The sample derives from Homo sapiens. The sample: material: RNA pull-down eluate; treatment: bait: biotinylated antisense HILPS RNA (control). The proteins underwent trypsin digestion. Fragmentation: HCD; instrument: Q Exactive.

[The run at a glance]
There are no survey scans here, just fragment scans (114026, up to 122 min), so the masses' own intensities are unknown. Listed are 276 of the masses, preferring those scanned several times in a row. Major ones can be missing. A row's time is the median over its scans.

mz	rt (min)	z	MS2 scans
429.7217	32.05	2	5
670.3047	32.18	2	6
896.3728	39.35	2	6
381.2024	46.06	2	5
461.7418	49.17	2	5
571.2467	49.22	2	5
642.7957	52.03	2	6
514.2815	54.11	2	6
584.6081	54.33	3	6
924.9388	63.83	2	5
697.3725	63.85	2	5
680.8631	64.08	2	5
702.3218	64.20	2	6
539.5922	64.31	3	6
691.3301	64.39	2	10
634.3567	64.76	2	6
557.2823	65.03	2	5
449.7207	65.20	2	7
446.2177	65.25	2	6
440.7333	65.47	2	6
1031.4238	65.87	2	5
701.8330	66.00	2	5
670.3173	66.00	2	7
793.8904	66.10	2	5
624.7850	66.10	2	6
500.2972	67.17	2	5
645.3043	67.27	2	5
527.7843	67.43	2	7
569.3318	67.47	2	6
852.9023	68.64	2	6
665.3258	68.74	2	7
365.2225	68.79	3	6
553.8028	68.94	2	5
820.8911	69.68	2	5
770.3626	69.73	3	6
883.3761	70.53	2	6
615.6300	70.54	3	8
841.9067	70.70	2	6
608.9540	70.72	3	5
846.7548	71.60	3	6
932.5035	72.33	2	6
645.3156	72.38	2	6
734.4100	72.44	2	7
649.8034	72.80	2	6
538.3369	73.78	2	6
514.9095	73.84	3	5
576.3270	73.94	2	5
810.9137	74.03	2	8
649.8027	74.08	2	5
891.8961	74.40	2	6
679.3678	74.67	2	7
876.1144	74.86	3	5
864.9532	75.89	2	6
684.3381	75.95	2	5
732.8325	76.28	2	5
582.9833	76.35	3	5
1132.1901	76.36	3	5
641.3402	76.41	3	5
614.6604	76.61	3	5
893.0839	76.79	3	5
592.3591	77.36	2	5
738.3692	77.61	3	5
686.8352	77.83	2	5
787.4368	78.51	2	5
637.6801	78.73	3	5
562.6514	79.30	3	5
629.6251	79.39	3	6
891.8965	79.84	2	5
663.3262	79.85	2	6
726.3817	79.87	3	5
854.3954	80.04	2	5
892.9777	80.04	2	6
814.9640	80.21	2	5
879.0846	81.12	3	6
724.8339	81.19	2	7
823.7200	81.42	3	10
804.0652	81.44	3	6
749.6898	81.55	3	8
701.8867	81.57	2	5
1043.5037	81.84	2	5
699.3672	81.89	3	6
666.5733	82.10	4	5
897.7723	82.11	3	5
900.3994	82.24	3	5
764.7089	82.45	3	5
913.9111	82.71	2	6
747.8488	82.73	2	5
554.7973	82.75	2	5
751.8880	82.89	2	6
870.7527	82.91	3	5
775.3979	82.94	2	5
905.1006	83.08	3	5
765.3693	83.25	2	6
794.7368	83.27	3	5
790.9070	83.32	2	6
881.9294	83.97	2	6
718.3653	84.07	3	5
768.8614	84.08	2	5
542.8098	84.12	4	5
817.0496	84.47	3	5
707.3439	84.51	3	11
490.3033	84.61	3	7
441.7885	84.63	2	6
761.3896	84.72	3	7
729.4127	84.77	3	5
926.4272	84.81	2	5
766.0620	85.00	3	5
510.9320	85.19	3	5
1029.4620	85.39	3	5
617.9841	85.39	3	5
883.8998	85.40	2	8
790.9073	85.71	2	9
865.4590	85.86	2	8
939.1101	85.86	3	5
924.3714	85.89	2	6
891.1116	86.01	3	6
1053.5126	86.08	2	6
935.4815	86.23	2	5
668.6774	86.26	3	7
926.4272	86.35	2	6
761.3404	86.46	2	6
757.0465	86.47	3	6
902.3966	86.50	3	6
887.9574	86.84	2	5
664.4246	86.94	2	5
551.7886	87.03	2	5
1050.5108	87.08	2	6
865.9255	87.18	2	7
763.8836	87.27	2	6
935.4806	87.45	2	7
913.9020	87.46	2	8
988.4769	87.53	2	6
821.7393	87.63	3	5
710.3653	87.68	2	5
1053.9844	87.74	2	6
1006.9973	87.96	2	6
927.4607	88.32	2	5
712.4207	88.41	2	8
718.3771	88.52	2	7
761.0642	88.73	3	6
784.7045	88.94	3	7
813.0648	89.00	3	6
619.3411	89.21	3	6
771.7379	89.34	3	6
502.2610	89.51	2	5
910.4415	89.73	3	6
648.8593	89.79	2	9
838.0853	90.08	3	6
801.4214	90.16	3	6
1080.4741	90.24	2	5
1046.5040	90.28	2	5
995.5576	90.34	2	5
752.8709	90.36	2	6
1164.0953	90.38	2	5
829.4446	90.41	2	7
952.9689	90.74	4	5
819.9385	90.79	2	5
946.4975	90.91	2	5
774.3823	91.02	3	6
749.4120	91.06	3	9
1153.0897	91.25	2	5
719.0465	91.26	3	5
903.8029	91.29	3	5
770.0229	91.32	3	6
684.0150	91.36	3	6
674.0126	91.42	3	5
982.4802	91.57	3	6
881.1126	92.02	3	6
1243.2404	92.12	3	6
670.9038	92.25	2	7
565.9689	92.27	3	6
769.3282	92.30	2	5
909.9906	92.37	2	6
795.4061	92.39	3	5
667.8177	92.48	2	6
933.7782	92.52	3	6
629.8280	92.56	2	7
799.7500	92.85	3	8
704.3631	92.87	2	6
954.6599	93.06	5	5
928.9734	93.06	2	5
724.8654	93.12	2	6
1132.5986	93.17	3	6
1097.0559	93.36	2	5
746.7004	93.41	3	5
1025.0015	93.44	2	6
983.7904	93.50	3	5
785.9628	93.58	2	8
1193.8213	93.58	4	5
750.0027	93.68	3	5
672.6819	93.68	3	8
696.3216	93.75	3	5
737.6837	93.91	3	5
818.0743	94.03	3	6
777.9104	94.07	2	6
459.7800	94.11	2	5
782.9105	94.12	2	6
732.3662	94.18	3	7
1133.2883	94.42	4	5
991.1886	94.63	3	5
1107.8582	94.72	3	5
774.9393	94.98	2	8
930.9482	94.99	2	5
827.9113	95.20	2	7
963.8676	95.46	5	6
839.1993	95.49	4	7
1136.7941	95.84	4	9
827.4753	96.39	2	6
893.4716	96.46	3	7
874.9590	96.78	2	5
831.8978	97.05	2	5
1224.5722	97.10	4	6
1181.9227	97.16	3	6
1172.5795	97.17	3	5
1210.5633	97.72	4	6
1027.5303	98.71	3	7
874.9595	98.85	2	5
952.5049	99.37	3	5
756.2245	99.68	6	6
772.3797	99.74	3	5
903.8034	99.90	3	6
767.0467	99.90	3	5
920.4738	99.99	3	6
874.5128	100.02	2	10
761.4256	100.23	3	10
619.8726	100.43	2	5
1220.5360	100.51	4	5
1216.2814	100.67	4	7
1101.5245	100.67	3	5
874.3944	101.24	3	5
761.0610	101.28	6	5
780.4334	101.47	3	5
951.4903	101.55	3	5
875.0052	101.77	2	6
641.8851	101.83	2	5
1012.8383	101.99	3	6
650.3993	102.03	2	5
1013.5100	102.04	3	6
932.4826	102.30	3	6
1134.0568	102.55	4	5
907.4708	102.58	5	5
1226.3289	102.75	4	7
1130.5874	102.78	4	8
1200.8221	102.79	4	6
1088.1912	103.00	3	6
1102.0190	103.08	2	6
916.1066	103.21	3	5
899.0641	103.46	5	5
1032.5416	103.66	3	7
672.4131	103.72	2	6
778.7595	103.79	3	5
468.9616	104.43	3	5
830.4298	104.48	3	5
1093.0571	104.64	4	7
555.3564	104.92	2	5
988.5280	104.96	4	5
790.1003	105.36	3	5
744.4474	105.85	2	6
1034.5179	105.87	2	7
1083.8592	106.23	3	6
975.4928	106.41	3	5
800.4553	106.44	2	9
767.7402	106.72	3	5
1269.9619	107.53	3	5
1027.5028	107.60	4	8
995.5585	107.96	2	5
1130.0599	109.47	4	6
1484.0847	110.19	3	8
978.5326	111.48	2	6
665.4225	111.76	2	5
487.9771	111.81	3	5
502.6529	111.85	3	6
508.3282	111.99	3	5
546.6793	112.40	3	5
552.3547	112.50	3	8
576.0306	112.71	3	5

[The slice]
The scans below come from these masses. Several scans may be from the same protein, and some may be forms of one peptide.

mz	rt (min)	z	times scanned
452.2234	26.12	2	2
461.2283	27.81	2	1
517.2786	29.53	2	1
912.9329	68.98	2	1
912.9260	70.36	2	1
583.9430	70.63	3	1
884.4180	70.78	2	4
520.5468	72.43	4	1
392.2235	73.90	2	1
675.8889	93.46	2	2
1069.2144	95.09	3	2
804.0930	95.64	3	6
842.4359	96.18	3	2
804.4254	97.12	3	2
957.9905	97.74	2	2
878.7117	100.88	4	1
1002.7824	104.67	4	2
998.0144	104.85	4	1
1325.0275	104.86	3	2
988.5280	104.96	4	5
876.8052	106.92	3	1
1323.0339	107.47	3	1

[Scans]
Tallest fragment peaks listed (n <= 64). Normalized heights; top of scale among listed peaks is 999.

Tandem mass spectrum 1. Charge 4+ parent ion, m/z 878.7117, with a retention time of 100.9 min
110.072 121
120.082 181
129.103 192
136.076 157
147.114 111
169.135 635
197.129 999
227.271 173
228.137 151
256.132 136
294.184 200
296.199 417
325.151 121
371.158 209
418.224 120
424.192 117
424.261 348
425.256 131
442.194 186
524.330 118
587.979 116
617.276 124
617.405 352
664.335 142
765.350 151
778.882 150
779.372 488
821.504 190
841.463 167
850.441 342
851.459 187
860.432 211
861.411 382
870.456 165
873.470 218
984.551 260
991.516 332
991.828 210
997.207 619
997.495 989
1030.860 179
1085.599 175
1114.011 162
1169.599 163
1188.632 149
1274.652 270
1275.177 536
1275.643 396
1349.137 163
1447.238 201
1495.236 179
Peptide: AGVPVVPGTDAPITSLHEAHEFSNTYGFPIIFK, strong
Source protein: Pyruvate carboxylase, mitochondrial (PC, P11498)
Fragment ions:
- y1, 147.11
- y2, 294.18
- y5, 617.41
- y7, 821.50
- y8, 984.55
- y9, 1085.60
- y14^2, 850.44
- y20^2, 1169.60
- y22^2, 1274.65
- y27^2, 1495.24
- b3, 228.14
- b5, 424.26
- y1-18, 129.10
- int. PGT, 256.13
- int. VPV, 296.20
- int. PGTD, 371.16
- imm(H), 110.07
- imm(F), 120.08
- imm(Y), 136.08

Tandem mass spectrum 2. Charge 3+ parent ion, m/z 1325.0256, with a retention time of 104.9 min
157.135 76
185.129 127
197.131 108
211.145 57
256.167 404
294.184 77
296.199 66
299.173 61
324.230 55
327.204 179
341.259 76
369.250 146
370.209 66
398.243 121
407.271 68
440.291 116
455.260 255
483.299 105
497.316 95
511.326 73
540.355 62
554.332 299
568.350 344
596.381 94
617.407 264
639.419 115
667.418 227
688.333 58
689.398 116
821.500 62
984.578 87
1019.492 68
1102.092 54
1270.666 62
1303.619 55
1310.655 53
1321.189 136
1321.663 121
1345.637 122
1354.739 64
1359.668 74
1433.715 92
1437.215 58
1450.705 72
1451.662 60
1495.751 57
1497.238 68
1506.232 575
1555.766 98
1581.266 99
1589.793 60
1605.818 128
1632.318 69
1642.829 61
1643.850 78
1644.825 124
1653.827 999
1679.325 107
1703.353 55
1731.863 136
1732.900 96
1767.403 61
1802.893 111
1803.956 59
Peptide: AIAIAAGVPVVPGTDAPITSLHEAHEFSNTYGFPIIFK with a sodium ion in place of a proton (+21.982 Da) (unlocalised), weak
Source protein: Pyruvate carboxylase, mitochondrial (PC, P11498), if the peptide is right
Fragment ions:
- y2, 294.18
- y3, 407.27
- y5, 617.41
- y7, 821.50
- y27^2, 1506.23
- y28^2, 1555.77
- y30^2, 1653.83
- y31^2, 1703.35
- y32^2, 1731.86
- y33^2, 1767.40
- y34^2, 1802.89
- b2, 185.13
- b3, 256.17
- b4, 369.25
- b5, 440.29
- b6, 511.33
- b7, 568.35
- b8, 667.42
- b15, 1354.74
- b23^2, 1102.09
- b26^2, 1270.67
- y27-18^2, 1497.24
- y30-18^2, 1644.83
- a2, 157.14
- a4, 341.26
- a7, 540.36
- a8, 639.42
- int. VP, 197.13
- int. PI, 211.15
- int. VPV, 296.20
- int. AAGV, 299.17
- int. PII, 324.23
- int. AIAA, 327.20

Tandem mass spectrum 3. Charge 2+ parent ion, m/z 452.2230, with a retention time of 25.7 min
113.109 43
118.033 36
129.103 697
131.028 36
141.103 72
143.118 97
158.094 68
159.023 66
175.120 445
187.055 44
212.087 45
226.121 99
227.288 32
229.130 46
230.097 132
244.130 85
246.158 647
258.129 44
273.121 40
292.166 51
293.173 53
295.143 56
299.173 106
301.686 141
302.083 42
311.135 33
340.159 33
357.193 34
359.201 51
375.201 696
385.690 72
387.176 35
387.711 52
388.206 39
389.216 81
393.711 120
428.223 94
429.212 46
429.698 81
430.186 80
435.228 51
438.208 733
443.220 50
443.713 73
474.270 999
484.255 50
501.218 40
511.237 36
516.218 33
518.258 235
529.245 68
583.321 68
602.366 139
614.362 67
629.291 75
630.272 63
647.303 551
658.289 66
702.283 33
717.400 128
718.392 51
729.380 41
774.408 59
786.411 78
Peptide: not identified

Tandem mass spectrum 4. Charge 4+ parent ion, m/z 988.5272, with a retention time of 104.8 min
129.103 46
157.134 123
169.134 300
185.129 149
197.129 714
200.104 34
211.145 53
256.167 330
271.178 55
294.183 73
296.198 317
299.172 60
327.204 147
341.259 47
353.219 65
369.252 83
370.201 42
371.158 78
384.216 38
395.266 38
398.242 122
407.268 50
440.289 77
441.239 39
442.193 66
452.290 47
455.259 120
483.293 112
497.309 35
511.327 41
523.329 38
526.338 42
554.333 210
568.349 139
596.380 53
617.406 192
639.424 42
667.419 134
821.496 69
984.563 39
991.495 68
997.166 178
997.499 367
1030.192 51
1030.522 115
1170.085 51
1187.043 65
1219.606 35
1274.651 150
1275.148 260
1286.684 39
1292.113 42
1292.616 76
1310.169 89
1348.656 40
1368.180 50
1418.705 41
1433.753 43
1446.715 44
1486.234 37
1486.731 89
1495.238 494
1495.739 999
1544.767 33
Compared with scan 1, the neutral mass is about 439.26 Da heavier. Shared peaks include scan 1's y2, y5, y7, y8, y22^2 and y27^2.
Peptide: AIAIAAGVPVVPGTDAPITSLHEAHEFSNTYGFPIIFK, very strong
Source protein: Pyruvate carboxylase, mitochondrial (PC, P11498)
Fragment ions:
- y2, 294.18
- y3, 407.27
- y5, 617.41
- y7, 821.50
- y8, 984.56
- y11, 1286.68
- y12, 1433.75
- y22^2, 1274.65
- y23^2, 1310.17
- y26^2, 1446.72
- y27^2, 1495.24
- y27^3, 997.17
- y28^3, 1030.19
- b2, 185.13
- b3, 256.17
- b4, 369.25
- b5, 440.29
- b6, 511.33
- b7, 568.35
- b8, 667.42
- y1-18, 129.10
- y27-18^2, 1486.23
- y27-17^2, 1486.73
- a2, 157.13
- a4, 341.26
- a8, 639.42
- int. AAG, 200.10
- int. VPV, 296.20
- int. AAGV, 299.17
- int. AIAA, 327.20
- int. GVPV, 353.22
- int. PGTD, 371.16
- int. VPVV, 395.27
- int. PGTDA, 442.19
- y27^3 M+1, 997.50
- y28^3 M+1, 1030.52
- y22^2 M+1, 1275.15
- y27^2 M+1, 1495.74

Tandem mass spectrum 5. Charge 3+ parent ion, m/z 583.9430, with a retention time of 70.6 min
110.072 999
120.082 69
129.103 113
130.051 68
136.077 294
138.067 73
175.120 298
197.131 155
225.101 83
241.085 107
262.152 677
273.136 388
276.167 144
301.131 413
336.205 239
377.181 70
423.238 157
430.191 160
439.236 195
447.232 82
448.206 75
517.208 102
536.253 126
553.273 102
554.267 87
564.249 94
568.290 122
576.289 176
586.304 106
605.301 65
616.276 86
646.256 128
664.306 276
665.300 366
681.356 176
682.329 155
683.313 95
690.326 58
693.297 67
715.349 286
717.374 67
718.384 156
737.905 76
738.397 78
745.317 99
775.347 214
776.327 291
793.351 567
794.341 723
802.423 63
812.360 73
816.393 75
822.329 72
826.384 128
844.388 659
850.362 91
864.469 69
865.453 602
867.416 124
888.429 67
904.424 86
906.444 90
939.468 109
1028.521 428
Peptide: VVHSYEELEE(-h2o)NYTR, weak; or VVHSYEELE(-h2o)ENYTR, very weak
Source protein: Pyruvate carboxylase, mitochondrial (PC, P11498)
Fragment ions, assuming the first:
- y1, 175.12
- y2, 276.17
- y3, 439.24
- y4, 553.27
- y5, 664.31
- y6, 793.35
- y7, 906.44
- y12^2, 776.33
- b3, 336.21
- b4, 423.24
- b5, 586.30
- b6, 715.35
- b7, 844.39
- y4-17, 536.25
- y6-18, 775.35
- y7-18, 888.43
- b5-18, 568.29
- b7-18, 826.38
- b8-18, 939.47
- a7, 816.39
- int. HS, 225.10
- int. EE(-h2o), 241.09
- int. HSYE, 517.21
- imm(H), 110.07
- imm(Y), 136.08

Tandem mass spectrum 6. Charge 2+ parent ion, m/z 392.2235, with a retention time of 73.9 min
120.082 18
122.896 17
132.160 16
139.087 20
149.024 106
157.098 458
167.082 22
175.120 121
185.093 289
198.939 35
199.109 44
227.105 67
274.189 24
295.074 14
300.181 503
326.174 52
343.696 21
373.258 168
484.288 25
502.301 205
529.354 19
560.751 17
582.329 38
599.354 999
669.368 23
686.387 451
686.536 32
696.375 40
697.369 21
Peptide: PSPEVVR, very strong
Source protein: Pyruvate carboxylase, mitochondrial (PC, P11498)
Fragment ions:
- y1, 175.12
- y2, 274.19
- y3, 373.26
- y4, 502.30
- y5, 599.35
- y5^2, 300.18
- y6, 686.39
- y6^2, 343.70
- b2, 185.09
- y4-18, 484.29
- y5-17, 582.33
- b2-18, 167.08
- a2, 157.10
- int. PE-28, 199.11
- int. PE, 227.11
- int. PEV, 326.17

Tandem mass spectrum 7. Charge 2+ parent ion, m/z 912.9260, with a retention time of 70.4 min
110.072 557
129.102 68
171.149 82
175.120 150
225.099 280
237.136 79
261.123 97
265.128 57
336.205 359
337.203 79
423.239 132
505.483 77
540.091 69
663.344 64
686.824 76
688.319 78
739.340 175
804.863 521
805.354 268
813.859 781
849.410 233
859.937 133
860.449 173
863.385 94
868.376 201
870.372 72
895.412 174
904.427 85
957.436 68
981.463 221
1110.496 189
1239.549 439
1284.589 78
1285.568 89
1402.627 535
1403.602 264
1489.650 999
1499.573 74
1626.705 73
Peptide: VVHSYEELEE(cam)NYTR, moderate
Source protein: Pyruvate carboxylase, mitochondrial (PC, P11498), if the peptide is right
Fragment ions:
- y1, 175.12
- y5, 739.34
- y6, 868.38
- y7, 981.46
- y8, 1110.50
- y9, 1239.55
- y10, 1402.63
- y11, 1489.65
- y12, 1626.71
- y12^2, 813.86
- y13^2, 863.39
- b3, 336.21
- b4, 423.24
- y12-18^2, 804.86
- y12-17^2, 805.35
- a2, 171.15
- precursor-17^2, 904.43
- int. HS, 225.10
- int. VH, 237.14
- imm(H), 110.07

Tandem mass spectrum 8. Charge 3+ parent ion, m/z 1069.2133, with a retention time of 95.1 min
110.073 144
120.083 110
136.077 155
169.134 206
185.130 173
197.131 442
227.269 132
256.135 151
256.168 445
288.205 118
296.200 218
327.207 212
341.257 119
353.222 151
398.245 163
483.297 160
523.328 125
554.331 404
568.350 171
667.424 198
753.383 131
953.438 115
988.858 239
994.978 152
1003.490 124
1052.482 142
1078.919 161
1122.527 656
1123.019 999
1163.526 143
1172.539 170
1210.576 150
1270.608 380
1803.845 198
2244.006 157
Compared with scan 4, the neutral mass is about 745.46 Da lighter. Recurring here: scan 4's b2, b3, b7 and b8. Shifted by that mass, divided by the ion's charge: that scan's y27^2 to 1122.53 (y21^2 here).
Peptide: AIAIAAGVPVVPGTDAPITSLHEAHEFSNTYG, weak
Source protein: Pyruvate carboxylase, mitochondrial (PC, P11498), if the peptide is right
Fragment ions:
- y21^2, 1122.53
- b2, 185.13
- b3, 256.17
- b7, 568.35
- b8, 667.42
- int. VPV, 296.20
- int. AIAA, 327.21
- int. GVPV, 353.22
- imm(H), 110.07
- imm(F), 120.08
- imm(Y), 136.08
- y21^2 M+1, 1123.02

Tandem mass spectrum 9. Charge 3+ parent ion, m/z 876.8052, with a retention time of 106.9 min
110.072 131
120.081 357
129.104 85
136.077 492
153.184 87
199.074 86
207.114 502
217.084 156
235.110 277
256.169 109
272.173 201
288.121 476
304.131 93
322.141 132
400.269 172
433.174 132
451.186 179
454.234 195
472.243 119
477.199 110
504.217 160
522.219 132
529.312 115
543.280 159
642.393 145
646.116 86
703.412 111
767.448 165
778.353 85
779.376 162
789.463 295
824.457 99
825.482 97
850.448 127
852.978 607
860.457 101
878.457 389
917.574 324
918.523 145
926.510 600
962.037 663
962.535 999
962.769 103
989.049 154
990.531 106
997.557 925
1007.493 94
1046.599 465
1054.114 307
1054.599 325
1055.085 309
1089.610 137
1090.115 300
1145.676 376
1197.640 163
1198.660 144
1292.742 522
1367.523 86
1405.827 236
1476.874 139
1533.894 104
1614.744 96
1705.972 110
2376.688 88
Peptide: AYSEALAAFGNGALFVEKFIEKPR, very strong
Source protein: Pyruvate carboxylase, mitochondrial (PC, P11498)
Fragment ions:
- y2, 272.17
- y3, 400.27
- y4, 529.31
- y5, 642.39
- y6, 789.46
- y7, 917.57
- y8, 1046.60
- y9, 1145.68
- y10, 1292.74
- y11, 1405.83
- y11^2, 703.41
- y12, 1476.87
- y13, 1533.89
- y13^2, 767.45
- y14^2, 824.46
- y15^2, 852.98
- y16^2, 926.51
- y17^2, 962.04
- y18^2, 997.56
- y20^2, 1089.61
- y22^2, 1197.64
- b2, 235.11
- b3, 322.14
- b4, 451.19
- b5, 522.22
- y18-17^2, 989.05
- b3-18, 304.13
- b4-18, 433.17
- b5-18, 504.22
- a2, 207.11
- int. SE-18, 199.07
- int. SE, 217.08
- int. ALA, 256.17
- int. SEA, 288.12
- imm(F), 120.08
- imm(Y), 136.08
- y17^2 M+1, 962.54
- y20^2 M+1, 1090.12

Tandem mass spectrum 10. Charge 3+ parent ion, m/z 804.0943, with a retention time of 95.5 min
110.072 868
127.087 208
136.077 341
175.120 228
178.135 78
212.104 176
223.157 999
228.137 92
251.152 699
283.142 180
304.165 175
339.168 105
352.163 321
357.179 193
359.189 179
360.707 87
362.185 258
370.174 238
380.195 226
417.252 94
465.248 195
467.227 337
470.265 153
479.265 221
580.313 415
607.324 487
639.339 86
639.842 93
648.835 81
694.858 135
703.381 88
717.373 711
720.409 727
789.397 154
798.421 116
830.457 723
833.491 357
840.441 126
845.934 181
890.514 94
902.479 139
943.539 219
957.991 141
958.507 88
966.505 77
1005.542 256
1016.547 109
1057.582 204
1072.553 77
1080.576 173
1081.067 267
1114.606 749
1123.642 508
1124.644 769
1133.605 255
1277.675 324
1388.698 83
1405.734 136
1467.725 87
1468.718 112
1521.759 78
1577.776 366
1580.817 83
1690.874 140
Peptide: HIEVQILGDQYGNILHLYER, very strong
Source protein: Pyruvate carboxylase, mitochondrial (PC, P11498)
Fragment ions:
- y1, 175.12
- y2, 304.17
- y3, 467.23
- y4, 580.31
- y5, 717.37
- y5^2, 359.19
- y6, 830.46
- y7, 943.54
- y8, 1057.58
- y9, 1114.61
- y10, 1277.68
- y10^2, 639.34
- y11, 1405.73
- y13, 1577.78
- y13^2, 789.40
- y14, 1690.87
- y14^2, 845.93
- y15^2, 902.48
- y16^2, 966.51
- y18^2, 1080.58
- b2, 251.15
- b3, 380.20
- b4, 479.27
- b5, 607.32
- b6, 720.41
- b6^2, 360.71
- b7, 833.49
- b7^2, 417.25
- b8, 890.51
- b9, 1005.54
- b10, 1133.61
- b11^2, 648.84
- b13, 1467.73
- b14, 1580.82
- y11-17, 1388.70
- y11-17^2, 694.86
- y16-17^2, 957.99
- b3-18, 362.19
- b6-17, 703.38
- a2, 223.16
- precursor-17^3, 798.42
- int. VQ, 228.14
- int. EVQ-18, 339.17
- int. EVQ, 357.18
- int. IEVQ, 470.27
- imm(H), 110.07
- imm(Y), 136.08
- y10^2 M+1, 639.84
- b13 M+1, 1468.72

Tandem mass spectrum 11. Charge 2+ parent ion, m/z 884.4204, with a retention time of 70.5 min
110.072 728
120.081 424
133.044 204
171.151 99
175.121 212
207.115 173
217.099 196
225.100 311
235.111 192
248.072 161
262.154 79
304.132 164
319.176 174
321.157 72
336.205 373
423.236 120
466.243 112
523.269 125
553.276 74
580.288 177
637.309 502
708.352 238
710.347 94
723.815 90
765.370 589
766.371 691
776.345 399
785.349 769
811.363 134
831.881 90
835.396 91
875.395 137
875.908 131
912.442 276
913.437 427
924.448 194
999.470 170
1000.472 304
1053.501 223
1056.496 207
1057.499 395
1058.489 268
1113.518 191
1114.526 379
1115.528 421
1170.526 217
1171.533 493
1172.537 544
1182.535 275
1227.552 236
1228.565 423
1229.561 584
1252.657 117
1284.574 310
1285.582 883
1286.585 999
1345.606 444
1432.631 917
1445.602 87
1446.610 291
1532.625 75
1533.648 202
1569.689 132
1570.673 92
Peptide: VVHSYEELEENYTR, very strong
Source protein: Pyruvate carboxylase, mitochondrial (PC, P11498)
Fragment ions:
- y1, 175.12
- y4, 553.28
- y6, 811.36
- y7, 924.45
- y8, 1053.50
- y9, 1182.54
- y10, 1345.61
- y11, 1432.63
- y12, 1569.69
- y12^2, 785.35
- b3, 336.21
- b4, 423.24
- y12-18^2, 776.35
- a2, 171.15
- precursor-17^2, 875.91
- imm(H), 110.07
Looks chimeric with: FSSC(cam)GGGGGSFGAGGGFGSR, charge 2, m/z 883.38; its peaks: b2 235.11, y2 262.15, y3 319.18, y4 466.24, y5 523.27, y6 580.29, y7 637.31, y8 708.35, y9 765.37, y10 912.44, y11 999.47, y12 1056.50, y13 1113.52, y15 1227.55, y16 1284.57

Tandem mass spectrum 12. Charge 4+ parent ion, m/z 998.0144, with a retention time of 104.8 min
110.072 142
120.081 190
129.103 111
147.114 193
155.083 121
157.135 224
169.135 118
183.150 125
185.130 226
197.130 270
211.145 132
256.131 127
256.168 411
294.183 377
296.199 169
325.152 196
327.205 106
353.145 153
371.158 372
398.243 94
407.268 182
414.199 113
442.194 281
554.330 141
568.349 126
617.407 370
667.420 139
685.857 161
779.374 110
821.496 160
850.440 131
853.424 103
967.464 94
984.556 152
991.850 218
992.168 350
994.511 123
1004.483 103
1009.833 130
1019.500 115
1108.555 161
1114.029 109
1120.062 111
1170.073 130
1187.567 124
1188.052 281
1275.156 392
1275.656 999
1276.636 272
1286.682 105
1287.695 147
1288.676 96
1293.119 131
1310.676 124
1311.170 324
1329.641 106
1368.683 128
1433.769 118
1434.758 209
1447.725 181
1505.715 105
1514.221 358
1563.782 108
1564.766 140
Peptide: AIAIAAGVPVVPGTDAPITSLHEAHEFSNTYGFPIIFK, carrying a potassium ion in place of a proton (+37.956 Da) at an undetermined site, weak
Source protein: Pyruvate carboxylase, mitochondrial (PC, P11498), if the peptide is right
Fragment ions:
- y1, 147.11
- y2, 294.18
- y3, 407.27
- y5, 617.41
- y7, 821.50
- y8, 984.56
- y11, 1286.68
- y12, 1433.77
- y14^2, 850.44
- y27^2, 1514.22
- y27^3, 1009.83
- y28^2, 1563.78
- b2, 185.13
- b3, 256.17
- b7, 568.35
- b8, 667.42
- y1-18, 129.10
- y27-17^2, 1505.72
- a2, 157.14
- int. PGT, 256.13
- int. VPV, 296.20
- int. AIAA, 327.21
- imm(H), 110.07
- imm(F), 120.08
- y11 M+1, 1287.70

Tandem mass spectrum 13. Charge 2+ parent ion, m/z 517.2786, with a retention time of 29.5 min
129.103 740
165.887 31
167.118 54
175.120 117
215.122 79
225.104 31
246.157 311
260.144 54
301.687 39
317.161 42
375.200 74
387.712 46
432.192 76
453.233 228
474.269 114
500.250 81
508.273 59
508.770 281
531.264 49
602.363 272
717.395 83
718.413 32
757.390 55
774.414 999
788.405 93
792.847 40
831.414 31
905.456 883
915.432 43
Peptide: KMGDKVEAR, very strong
Source protein: Pyruvate carboxylase, mitochondrial (PC, P11498)
Fragment ions:
- y1, 175.12
- y2, 246.16
- y3, 375.20
- y4, 474.27
- y5, 602.36
- y5^2, 301.69
- y6, 717.40
- y7, 774.41
- y7^2, 387.71
- y8, 905.46
- y8^2, 453.23
- b2, 260.14
- b4, 432.19
- b7, 788.41
- y7-17, 757.39
- precursor-18^2, 508.27
- precursor-17^2, 508.77

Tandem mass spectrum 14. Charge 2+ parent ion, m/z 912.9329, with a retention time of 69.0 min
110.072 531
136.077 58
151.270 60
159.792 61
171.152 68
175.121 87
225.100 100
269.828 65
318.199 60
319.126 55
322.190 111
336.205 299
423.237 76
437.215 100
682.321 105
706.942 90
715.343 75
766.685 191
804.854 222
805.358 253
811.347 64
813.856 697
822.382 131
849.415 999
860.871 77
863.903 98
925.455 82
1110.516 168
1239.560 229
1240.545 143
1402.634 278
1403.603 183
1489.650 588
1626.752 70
Peptide: VVHSYEE(cam)LEENYTR, very weak; or VVHSYEELE(cam)ENYTR, very weak
Source protein: Pyruvate carboxylase, mitochondrial (PC, P11498), if the peptide is right
Fragment ions, assuming the first:
- y1, 175.12
- y5, 682.32
- y6, 811.35
- y8, 1110.52
- y9, 1239.56
- y10, 1402.63
- y11, 1489.65
- y12^2, 813.86
- b3, 336.21
- b4, 423.24
- b6, 715.34
- y12-18^2, 804.85
- y12-17^2, 805.36
- b3-18, 318.20
- a2, 171.15
- int. HS, 225.10
- imm(H), 110.07
- imm(Y), 136.08

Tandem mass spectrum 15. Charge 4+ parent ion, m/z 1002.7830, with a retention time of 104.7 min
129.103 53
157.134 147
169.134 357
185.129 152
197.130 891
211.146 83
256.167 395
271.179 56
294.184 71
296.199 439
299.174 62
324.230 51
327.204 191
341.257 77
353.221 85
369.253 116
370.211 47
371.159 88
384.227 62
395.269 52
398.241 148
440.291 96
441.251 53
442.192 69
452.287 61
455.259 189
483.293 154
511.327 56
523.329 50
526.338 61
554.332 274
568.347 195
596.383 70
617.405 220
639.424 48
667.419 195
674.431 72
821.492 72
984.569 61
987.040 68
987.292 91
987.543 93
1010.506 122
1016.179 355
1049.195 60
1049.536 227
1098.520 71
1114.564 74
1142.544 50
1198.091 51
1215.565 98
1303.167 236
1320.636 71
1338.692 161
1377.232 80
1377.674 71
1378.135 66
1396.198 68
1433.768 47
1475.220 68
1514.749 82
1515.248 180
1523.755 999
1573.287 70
Peptide: AIAIAAGVPVVPGTDAPITSLH(cam)EAHEFSNTYGFPIIFK, very weak; or AIAIAAGVPVVPGTDAPITSLHEAH(cam)EFSNTYGFPIIFK, very weak; or AIAIAAGVPVVPGTDAPITSLHEAHE(cam)FSNTYGFPIIFK, very weak; or AIAIAAGVPVVPGTDAPITSLHE(cam)AHEFSNTYGFPIIFK, very weak
Source protein: Pyruvate carboxylase, mitochondrial (PC, P11498), if the peptide is right
Fragment ions, assuming the first:
- y2, 294.18
- y5, 617.41
- y7, 821.49
- y8, 984.57
- y12, 1433.77
- y20^2, 1198.09
- y22^2, 1303.17
- y23^2, 1338.69
- y24^2, 1396.20
- y26^2, 1475.22
- y27^2, 1523.76
- y27^3, 1016.18
- y28^2, 1573.29
- y28^3, 1049.20
- y30^3, 1114.56
- b2, 185.13
- b3, 256.17
- b4, 369.25
- b5, 440.29
- b6, 511.33
- b7, 568.35
- b8, 667.42
- y1-18, 129.10
- y27-18^2, 1514.75
- y27-17^2, 1515.25
- a2, 157.13
- a4, 341.26
- a8, 639.42
- int. VP-28, 169.13
- int. VP, 197.13
- int. PI, 211.15
- int. VPV, 296.20
- int. AAGV, 299.17
- int. PII, 324.23
- int. AIAA, 327.20
- int. GVPV, 353.22
- int. PGTD, 371.16
- int. VPVV, 395.27
- int. PGTDA, 442.19

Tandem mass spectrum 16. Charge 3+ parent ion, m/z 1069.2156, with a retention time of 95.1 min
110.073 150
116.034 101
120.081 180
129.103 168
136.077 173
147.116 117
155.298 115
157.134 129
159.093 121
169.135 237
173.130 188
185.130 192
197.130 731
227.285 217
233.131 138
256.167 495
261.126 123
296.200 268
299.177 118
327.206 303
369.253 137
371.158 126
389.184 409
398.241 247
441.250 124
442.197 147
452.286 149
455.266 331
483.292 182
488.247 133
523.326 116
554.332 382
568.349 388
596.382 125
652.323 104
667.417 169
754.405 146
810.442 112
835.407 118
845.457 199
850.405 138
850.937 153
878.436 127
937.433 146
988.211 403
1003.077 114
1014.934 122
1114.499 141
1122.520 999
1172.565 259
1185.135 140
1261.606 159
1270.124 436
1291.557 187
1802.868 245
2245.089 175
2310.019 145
Compared with scan 4, the neutral mass is about 745.45 Da lighter. The peaks in common include scan 4's b2, b3, b4, b7 and b8. Moved by the same mass, divided by the ion's charge: that scan's y23^2 to 937.43 (y17^2 here), y27^2 to 1122.52 (y21^2 here).
Peptide: AIAIAAGVPVVPGTDAPITSLHEAHEFSNTYG, strong
Source protein: Pyruvate carboxylase, mitochondrial (PC, P11498)
Fragment ions:
- y11, 1291.56
- y16, 1802.87
- y17^2, 937.43
- y21^2, 1122.52
- y24^2, 1270.12
- b2, 185.13
- b3, 256.17
- b4, 369.25
- b7, 568.35
- b8, 667.42
- y24-17^2, 1261.61
- a2, 157.13
- int. VPV, 296.20
- int. AIAA, 327.21
- int. PGTD, 371.16
- int. PGTDA, 442.20
- imm(H), 110.07
- imm(F), 120.08
- imm(Y), 136.08

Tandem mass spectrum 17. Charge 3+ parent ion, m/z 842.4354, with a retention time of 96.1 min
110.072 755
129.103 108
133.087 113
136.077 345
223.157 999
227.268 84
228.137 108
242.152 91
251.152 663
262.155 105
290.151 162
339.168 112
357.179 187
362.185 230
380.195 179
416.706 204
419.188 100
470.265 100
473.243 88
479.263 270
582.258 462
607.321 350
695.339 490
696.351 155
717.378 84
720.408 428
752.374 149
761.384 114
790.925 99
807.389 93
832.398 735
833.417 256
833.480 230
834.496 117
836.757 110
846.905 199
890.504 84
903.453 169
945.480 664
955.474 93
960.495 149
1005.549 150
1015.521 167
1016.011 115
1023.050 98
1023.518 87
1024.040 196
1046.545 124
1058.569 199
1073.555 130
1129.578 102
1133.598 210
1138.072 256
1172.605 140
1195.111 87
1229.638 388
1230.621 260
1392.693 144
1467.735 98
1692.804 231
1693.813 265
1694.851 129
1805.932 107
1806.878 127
Compared with scan 10, the neutral mass is about 115.02 Da heavier. Recurring here: that scan's b4, b5, b6, b7, b8, b9, b10 and b13. Moved by the same mass: that scan's y1 to 290.15 (y2 here), y2 to 419.19 (y3 here), y3 to 582.26 (y4 here), y4 to 695.34 (y5 here), y5 to 832.40 (y6 here).
Peptide: HIEVQILGDQYGNILHLYERD, very strong
Source protein: Pyruvate carboxylase, mitochondrial (PC, P11498)
Fragment ions:
- y2, 290.15
- y3, 419.19
- y4, 582.26
- y5, 695.34
- y6, 832.40
- y6^2, 416.71
- y7, 945.48
- y7^2, 473.24
- y8, 1058.57
- y9, 1172.61
- y10, 1229.64
- y11, 1392.69
- y14, 1692.80
- y14^2, 846.91
- y15^2, 903.45
- y18^2, 1073.56
- y19^2, 1138.07
- b2, 251.15
- b3, 380.20
- b4, 479.26
- b5, 607.32
- b6, 720.41
- b7, 833.48
- b8, 890.50
- b9, 1005.55
- b10, 1133.60
- b13, 1467.74
- y5-18^2, 339.17
- y12-17^2, 752.37
- y17-17^2, 1015.52
- y19-17^2, 1129.58
- b3-18, 362.19
- a2, 223.16
- precursor-17^3, 836.76
- int. VQ, 228.14
- int. QI, 242.15
- int. EVQ, 357.18
- int. IEVQ, 470.27
- imm(H), 110.07
- imm(Y), 136.08
- y14 M+1, 1693.81

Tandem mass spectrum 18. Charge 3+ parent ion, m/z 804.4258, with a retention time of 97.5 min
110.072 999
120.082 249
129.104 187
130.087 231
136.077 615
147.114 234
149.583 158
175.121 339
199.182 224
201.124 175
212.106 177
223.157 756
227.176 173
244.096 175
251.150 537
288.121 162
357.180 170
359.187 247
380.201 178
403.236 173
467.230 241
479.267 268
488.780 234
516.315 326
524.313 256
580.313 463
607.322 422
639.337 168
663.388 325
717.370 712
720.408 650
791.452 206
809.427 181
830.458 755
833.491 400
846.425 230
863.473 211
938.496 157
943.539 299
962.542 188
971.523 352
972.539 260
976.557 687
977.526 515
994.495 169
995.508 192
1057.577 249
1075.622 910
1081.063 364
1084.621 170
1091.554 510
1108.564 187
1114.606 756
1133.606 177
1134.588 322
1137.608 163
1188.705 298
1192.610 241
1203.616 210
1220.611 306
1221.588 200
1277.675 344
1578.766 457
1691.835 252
Against scan 10, the neutral mass is about 0.99 Da heavier. Shared peaks include that scan's y5, y5^2, y6, y7, y8, y9, y10 and y10^2. Shifted by that mass, divided by the ion's charge: that scan's b10 to 1134.59, y13 to 1578.77, y14 to 1691.84, y14^2 to 846.43, y18^2 to 1081.06.
Peptide: HIEVQILGDQ(deam)YGNILHLYER, strong
Source protein: Pyruvate carboxylase, mitochondrial (PC, P11498)
Fragment ions:
- y1, 175.12
- y3, 467.23
- y4, 580.31
- y5, 717.37
- y5^2, 359.19
- y6, 830.46
- y7, 943.54
- y8, 1057.58
- y9, 1114.61
- y10, 1277.68
- y10^2, 639.34
- y13, 1578.77
- y14, 1691.84
- y14^2, 846.43
- y18^2, 1081.06
- y19^2, 1137.61
- b2, 251.15
- b3, 380.20
- b4, 479.27
- b5, 607.32
- b6, 720.41
- b7, 833.49
- b10, 1134.59
- a2, 223.16
- int. IL-28, 199.18
- int. IL, 227.18
- int. EVQ, 357.18
- imm(H), 110.07
- imm(Y), 136.08

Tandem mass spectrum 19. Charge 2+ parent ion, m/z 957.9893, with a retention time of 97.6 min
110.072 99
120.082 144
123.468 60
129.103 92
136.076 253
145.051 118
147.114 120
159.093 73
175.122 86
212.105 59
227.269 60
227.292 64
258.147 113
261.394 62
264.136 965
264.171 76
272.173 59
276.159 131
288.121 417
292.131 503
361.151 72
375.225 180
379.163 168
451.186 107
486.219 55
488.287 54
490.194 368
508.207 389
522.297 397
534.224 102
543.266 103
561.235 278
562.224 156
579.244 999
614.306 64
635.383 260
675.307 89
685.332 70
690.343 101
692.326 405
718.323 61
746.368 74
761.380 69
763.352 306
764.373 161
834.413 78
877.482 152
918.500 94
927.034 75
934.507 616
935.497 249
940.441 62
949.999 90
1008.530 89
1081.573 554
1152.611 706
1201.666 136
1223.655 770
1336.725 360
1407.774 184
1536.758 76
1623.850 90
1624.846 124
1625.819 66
Peptide: (cam)-AYSEALAAFGNGALFVEK, weak
Source protein: Pyruvate carboxylase, mitochondrial (PC, P11498), if the peptide is right
Fragment ions:
- y1, 147.11
- y2, 276.16
- y3, 375.23
- y4, 522.30
- y5, 635.38
- y8, 877.48
- y9, 934.51
- y10, 1081.57
- y11, 1152.61
- y12, 1223.66
- y13, 1336.73
- y14, 1407.77
- y16, 1623.85
- b2, 292.13
- b3, 379.16
- b4, 508.21
- b5, 579.24
- b6, 692.33
- b8, 834.41
- y1-18, 129.10
- y2-18, 258.15
- b3-18, 361.15
- b4-18, 490.19
- b5-18, 561.24
- a2, 264.14
- int. SEA, 288.12
- int. YSEA, 451.19
- imm(F), 120.08
- imm(Y), 136.08
- y16 M+1, 1624.85

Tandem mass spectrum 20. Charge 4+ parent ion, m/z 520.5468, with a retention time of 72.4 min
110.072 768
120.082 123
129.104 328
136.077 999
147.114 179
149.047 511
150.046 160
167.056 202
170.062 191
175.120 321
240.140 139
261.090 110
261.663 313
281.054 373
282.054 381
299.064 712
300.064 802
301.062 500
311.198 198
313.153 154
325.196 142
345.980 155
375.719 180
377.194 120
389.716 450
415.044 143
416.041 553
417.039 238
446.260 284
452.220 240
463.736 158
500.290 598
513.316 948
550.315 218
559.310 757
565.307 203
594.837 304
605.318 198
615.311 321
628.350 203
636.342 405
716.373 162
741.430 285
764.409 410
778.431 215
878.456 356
Peptide: (cam)-HQKVVEIAPAAHLDPQLR, weak; or H(cam)QKVVEIAPAAHLDPQLR, very weak; or HQK(cam)VVEIAPAAHLDPQLR, very weak
Source protein: Pyruvate carboxylase, mitochondrial (PC, P11498), if the peptide is right
Fragment ions, assuming the first:
- y1, 175.12
- y4, 513.32
- y5, 628.35
- y6, 741.43
- y10^2, 559.31
- y11^2, 594.84
- b4, 550.32
- b5^2, 325.20
- b6, 778.43
- b6^2, 389.72
- b7^2, 446.26
- int. PAAH, 377.19
- imm(H), 110.07

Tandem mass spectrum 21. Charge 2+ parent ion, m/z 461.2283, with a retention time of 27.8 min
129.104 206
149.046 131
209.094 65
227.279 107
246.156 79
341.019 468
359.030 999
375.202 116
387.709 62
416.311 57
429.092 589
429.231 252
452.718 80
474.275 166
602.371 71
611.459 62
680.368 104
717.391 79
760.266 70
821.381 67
Against scan 13, this peptide measures about 112.10 Da lighter. Shared peaks include scan 13's y2, y3, y4, y5, y6 and y7^2.
Peptide: M(ox)GDKVEAR, very strong
Source protein: Pyruvate carboxylase, mitochondrial (PC, P11498)
Fragment ions:
- y2, 246.16
- y3, 375.20
- y4, 474.28
- y5, 602.37
- y6, 717.39
- y7^2, 387.71
- precursor-64^2, 429.23
- precursor-17^2, 452.72

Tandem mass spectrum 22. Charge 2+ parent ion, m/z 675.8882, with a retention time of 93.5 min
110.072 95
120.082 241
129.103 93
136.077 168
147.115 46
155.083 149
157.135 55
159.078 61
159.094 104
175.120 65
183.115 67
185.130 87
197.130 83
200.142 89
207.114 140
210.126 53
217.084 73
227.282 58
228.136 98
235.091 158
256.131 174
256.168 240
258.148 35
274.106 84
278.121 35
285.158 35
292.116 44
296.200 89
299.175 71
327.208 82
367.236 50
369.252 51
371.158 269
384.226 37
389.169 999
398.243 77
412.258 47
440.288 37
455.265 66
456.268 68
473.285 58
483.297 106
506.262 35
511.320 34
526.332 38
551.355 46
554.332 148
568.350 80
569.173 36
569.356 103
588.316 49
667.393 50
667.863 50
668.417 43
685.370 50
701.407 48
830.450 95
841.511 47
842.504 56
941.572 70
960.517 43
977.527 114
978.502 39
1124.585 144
Relative to scan 16, the neutral mass is about 1854.86 Da lighter. The peaks in common include that scan's b2, b3, b4 and b7.
Peptide: AIAIAAGVPVVPGTD, very strong
Source protein: Pyruvate carboxylase, mitochondrial (PC, P11498)
Fragment ions:
- y2, 235.09
- y3, 292.12
- y4, 389.17
- b2, 185.13
- b3, 256.17
- b4, 369.25
- b5, 440.29
- b6, 511.32
- b7, 568.35
- y2-18, 217.08
- y3-18, 274.11
- y4-18, 371.16
- a2, 157.14
- int. AGV, 228.14
- int. PGT, 256.13
- int. VPV, 296.20
- int. AAGV, 299.18

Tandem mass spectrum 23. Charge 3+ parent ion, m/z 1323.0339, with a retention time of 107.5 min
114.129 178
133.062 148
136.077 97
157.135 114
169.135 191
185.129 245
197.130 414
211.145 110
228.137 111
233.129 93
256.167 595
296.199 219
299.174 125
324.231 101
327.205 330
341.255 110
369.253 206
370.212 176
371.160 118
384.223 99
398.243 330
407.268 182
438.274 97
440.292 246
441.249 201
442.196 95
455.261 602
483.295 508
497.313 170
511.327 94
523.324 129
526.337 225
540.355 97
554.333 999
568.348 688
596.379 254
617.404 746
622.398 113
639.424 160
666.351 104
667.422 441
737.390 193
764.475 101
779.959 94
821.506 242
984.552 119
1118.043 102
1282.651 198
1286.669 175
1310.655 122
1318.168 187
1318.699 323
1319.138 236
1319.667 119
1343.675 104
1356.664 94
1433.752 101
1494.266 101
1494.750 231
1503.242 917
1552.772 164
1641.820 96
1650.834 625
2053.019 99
Peptide: AIAIAAGVPVVPGTDAPITSLH(ox)EAHEFSNTYGFPIIFK, very weak; or AIAIAAGVPVVPGTDAPITSLHEAH(ox)EFSNTYGFPIIFK, very weak; or AIAIAAGVPVVPGTDAP(ox)ITSLHEAHEFSNTYGFPIIFK, very weak
Source protein: Pyruvate carboxylase, mitochondrial (PC, P11498), if the peptide is right
Fragment ions, assuming the first:
- y3, 407.27
- y5, 617.40
- y7, 821.51
- y8, 984.55
- y11, 1286.67
- y12, 1433.75
- y17, 2053.02
- y22^2, 1282.65
- y23^2, 1318.17
- y27^2, 1503.24
- y28^2, 1552.77
- y30^2, 1650.83
- b2, 185.13
- b3, 256.17
- b4, 369.25
- b5, 440.29
- b6, 511.33
- b7, 568.35
- b8, 667.42
- b9, 764.48
- y19-18^2, 1118.04
- y27-17^2, 1494.75
- y30-18^2, 1641.82
- a2, 157.14
- a4, 341.26
- a7, 540.36
- a8, 639.42
- int. VP-28, 169.14
- int. VP, 197.13
- int. PI, 211.15
- int. AGV, 228.14
- int. VPV, 296.20
- int. AAGV, 299.17
- int. PII, 324.23
- int. AIAA, 327.21
- int. PGTD, 371.16
- int. PGTDA, 442.20
- imm(Y), 136.08

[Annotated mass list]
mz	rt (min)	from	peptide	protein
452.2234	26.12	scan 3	no label	-
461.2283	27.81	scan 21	M(ox)GDKVEAR	PC
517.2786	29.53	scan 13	KMGDKVEAR	PC
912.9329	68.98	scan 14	VVHSYEE(cam)LEENYTR (only a guess)	PC, if the peptide is right
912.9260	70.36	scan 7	VVHSYEELEE(cam)NYTR (uncertain)	PC, if the peptide is right
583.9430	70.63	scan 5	VVHSYEELEE(-h2o)NYTR (site uncertain)	PC
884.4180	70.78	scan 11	VVHSYEELEENYTR	PC
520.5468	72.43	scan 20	(cam)-HQKVVEIAPAAHLDPQLR (only a guess)	PC, if the peptide is right
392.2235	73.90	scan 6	PSPEVVR	PC
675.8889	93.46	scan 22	AIAIAAGVPVVPGTD	PC
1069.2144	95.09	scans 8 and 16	AIAIAAGVPVVPGTDAPITSLHEAHEFSNTYG	PC
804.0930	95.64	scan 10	HIEVQILGDQYGNILHLYER	PC
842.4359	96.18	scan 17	HIEVQILGDQYGNILHLYERD	PC
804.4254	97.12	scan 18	HIEVQILGDQ(deam)YGNILHLYER	PC
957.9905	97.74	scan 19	(cam)-AYSEALAAFGNGALFVEK (uncertain)	PC, if the peptide is right
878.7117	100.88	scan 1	AGVPVVPGTDAPITSLHEAHEFSNTYGFPIIFK	PC
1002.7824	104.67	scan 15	AIAIAAGVPVVPGTDAPITSLH(cam)EAHEFSNTYGFPIIFK (only a guess)	PC, if the peptide is right
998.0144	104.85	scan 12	AIAIAAGVPVVPGTDAPITSLHEAHEFSNTYGFPIIFK with a potassium ion in place of a proton (+37.956 Da) (unlocalised) (only a guess)	PC, if the peptide is right
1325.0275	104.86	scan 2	AIAIAAGVPVVPGTDAPITSLHEAHEFSNTYGFPIIFK with a sodium ion in place of a proton (+21.982 Da); the site is not settled (only a guess)	PC, if the peptide is right
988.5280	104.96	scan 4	AIAIAAGVPVVPGTDAPITSLHEAHEFSNTYGFPIIFK	PC
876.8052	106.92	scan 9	AYSEALAAFGNGALFVEKFIEKPR	PC
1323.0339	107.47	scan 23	AIAIAAGVPVVPGTDAPITSLH(ox)EAHEFSNTYGFPIIFK (only a guess)	PC, if the peptide is right

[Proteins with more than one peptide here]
- Scans 1, 4, 5, 6, 9, 10, 11, 13, 16, 17, 18, 21 and 22: 11 peptides of Pyruvate carboxylase, mitochondrial (PC, P11498). These scans cover residues 141-194 and 206-264 of its 1178 residues. Scans 2, 7, 8, 12, 14, 15, 19, 20 and 23 may belong here too.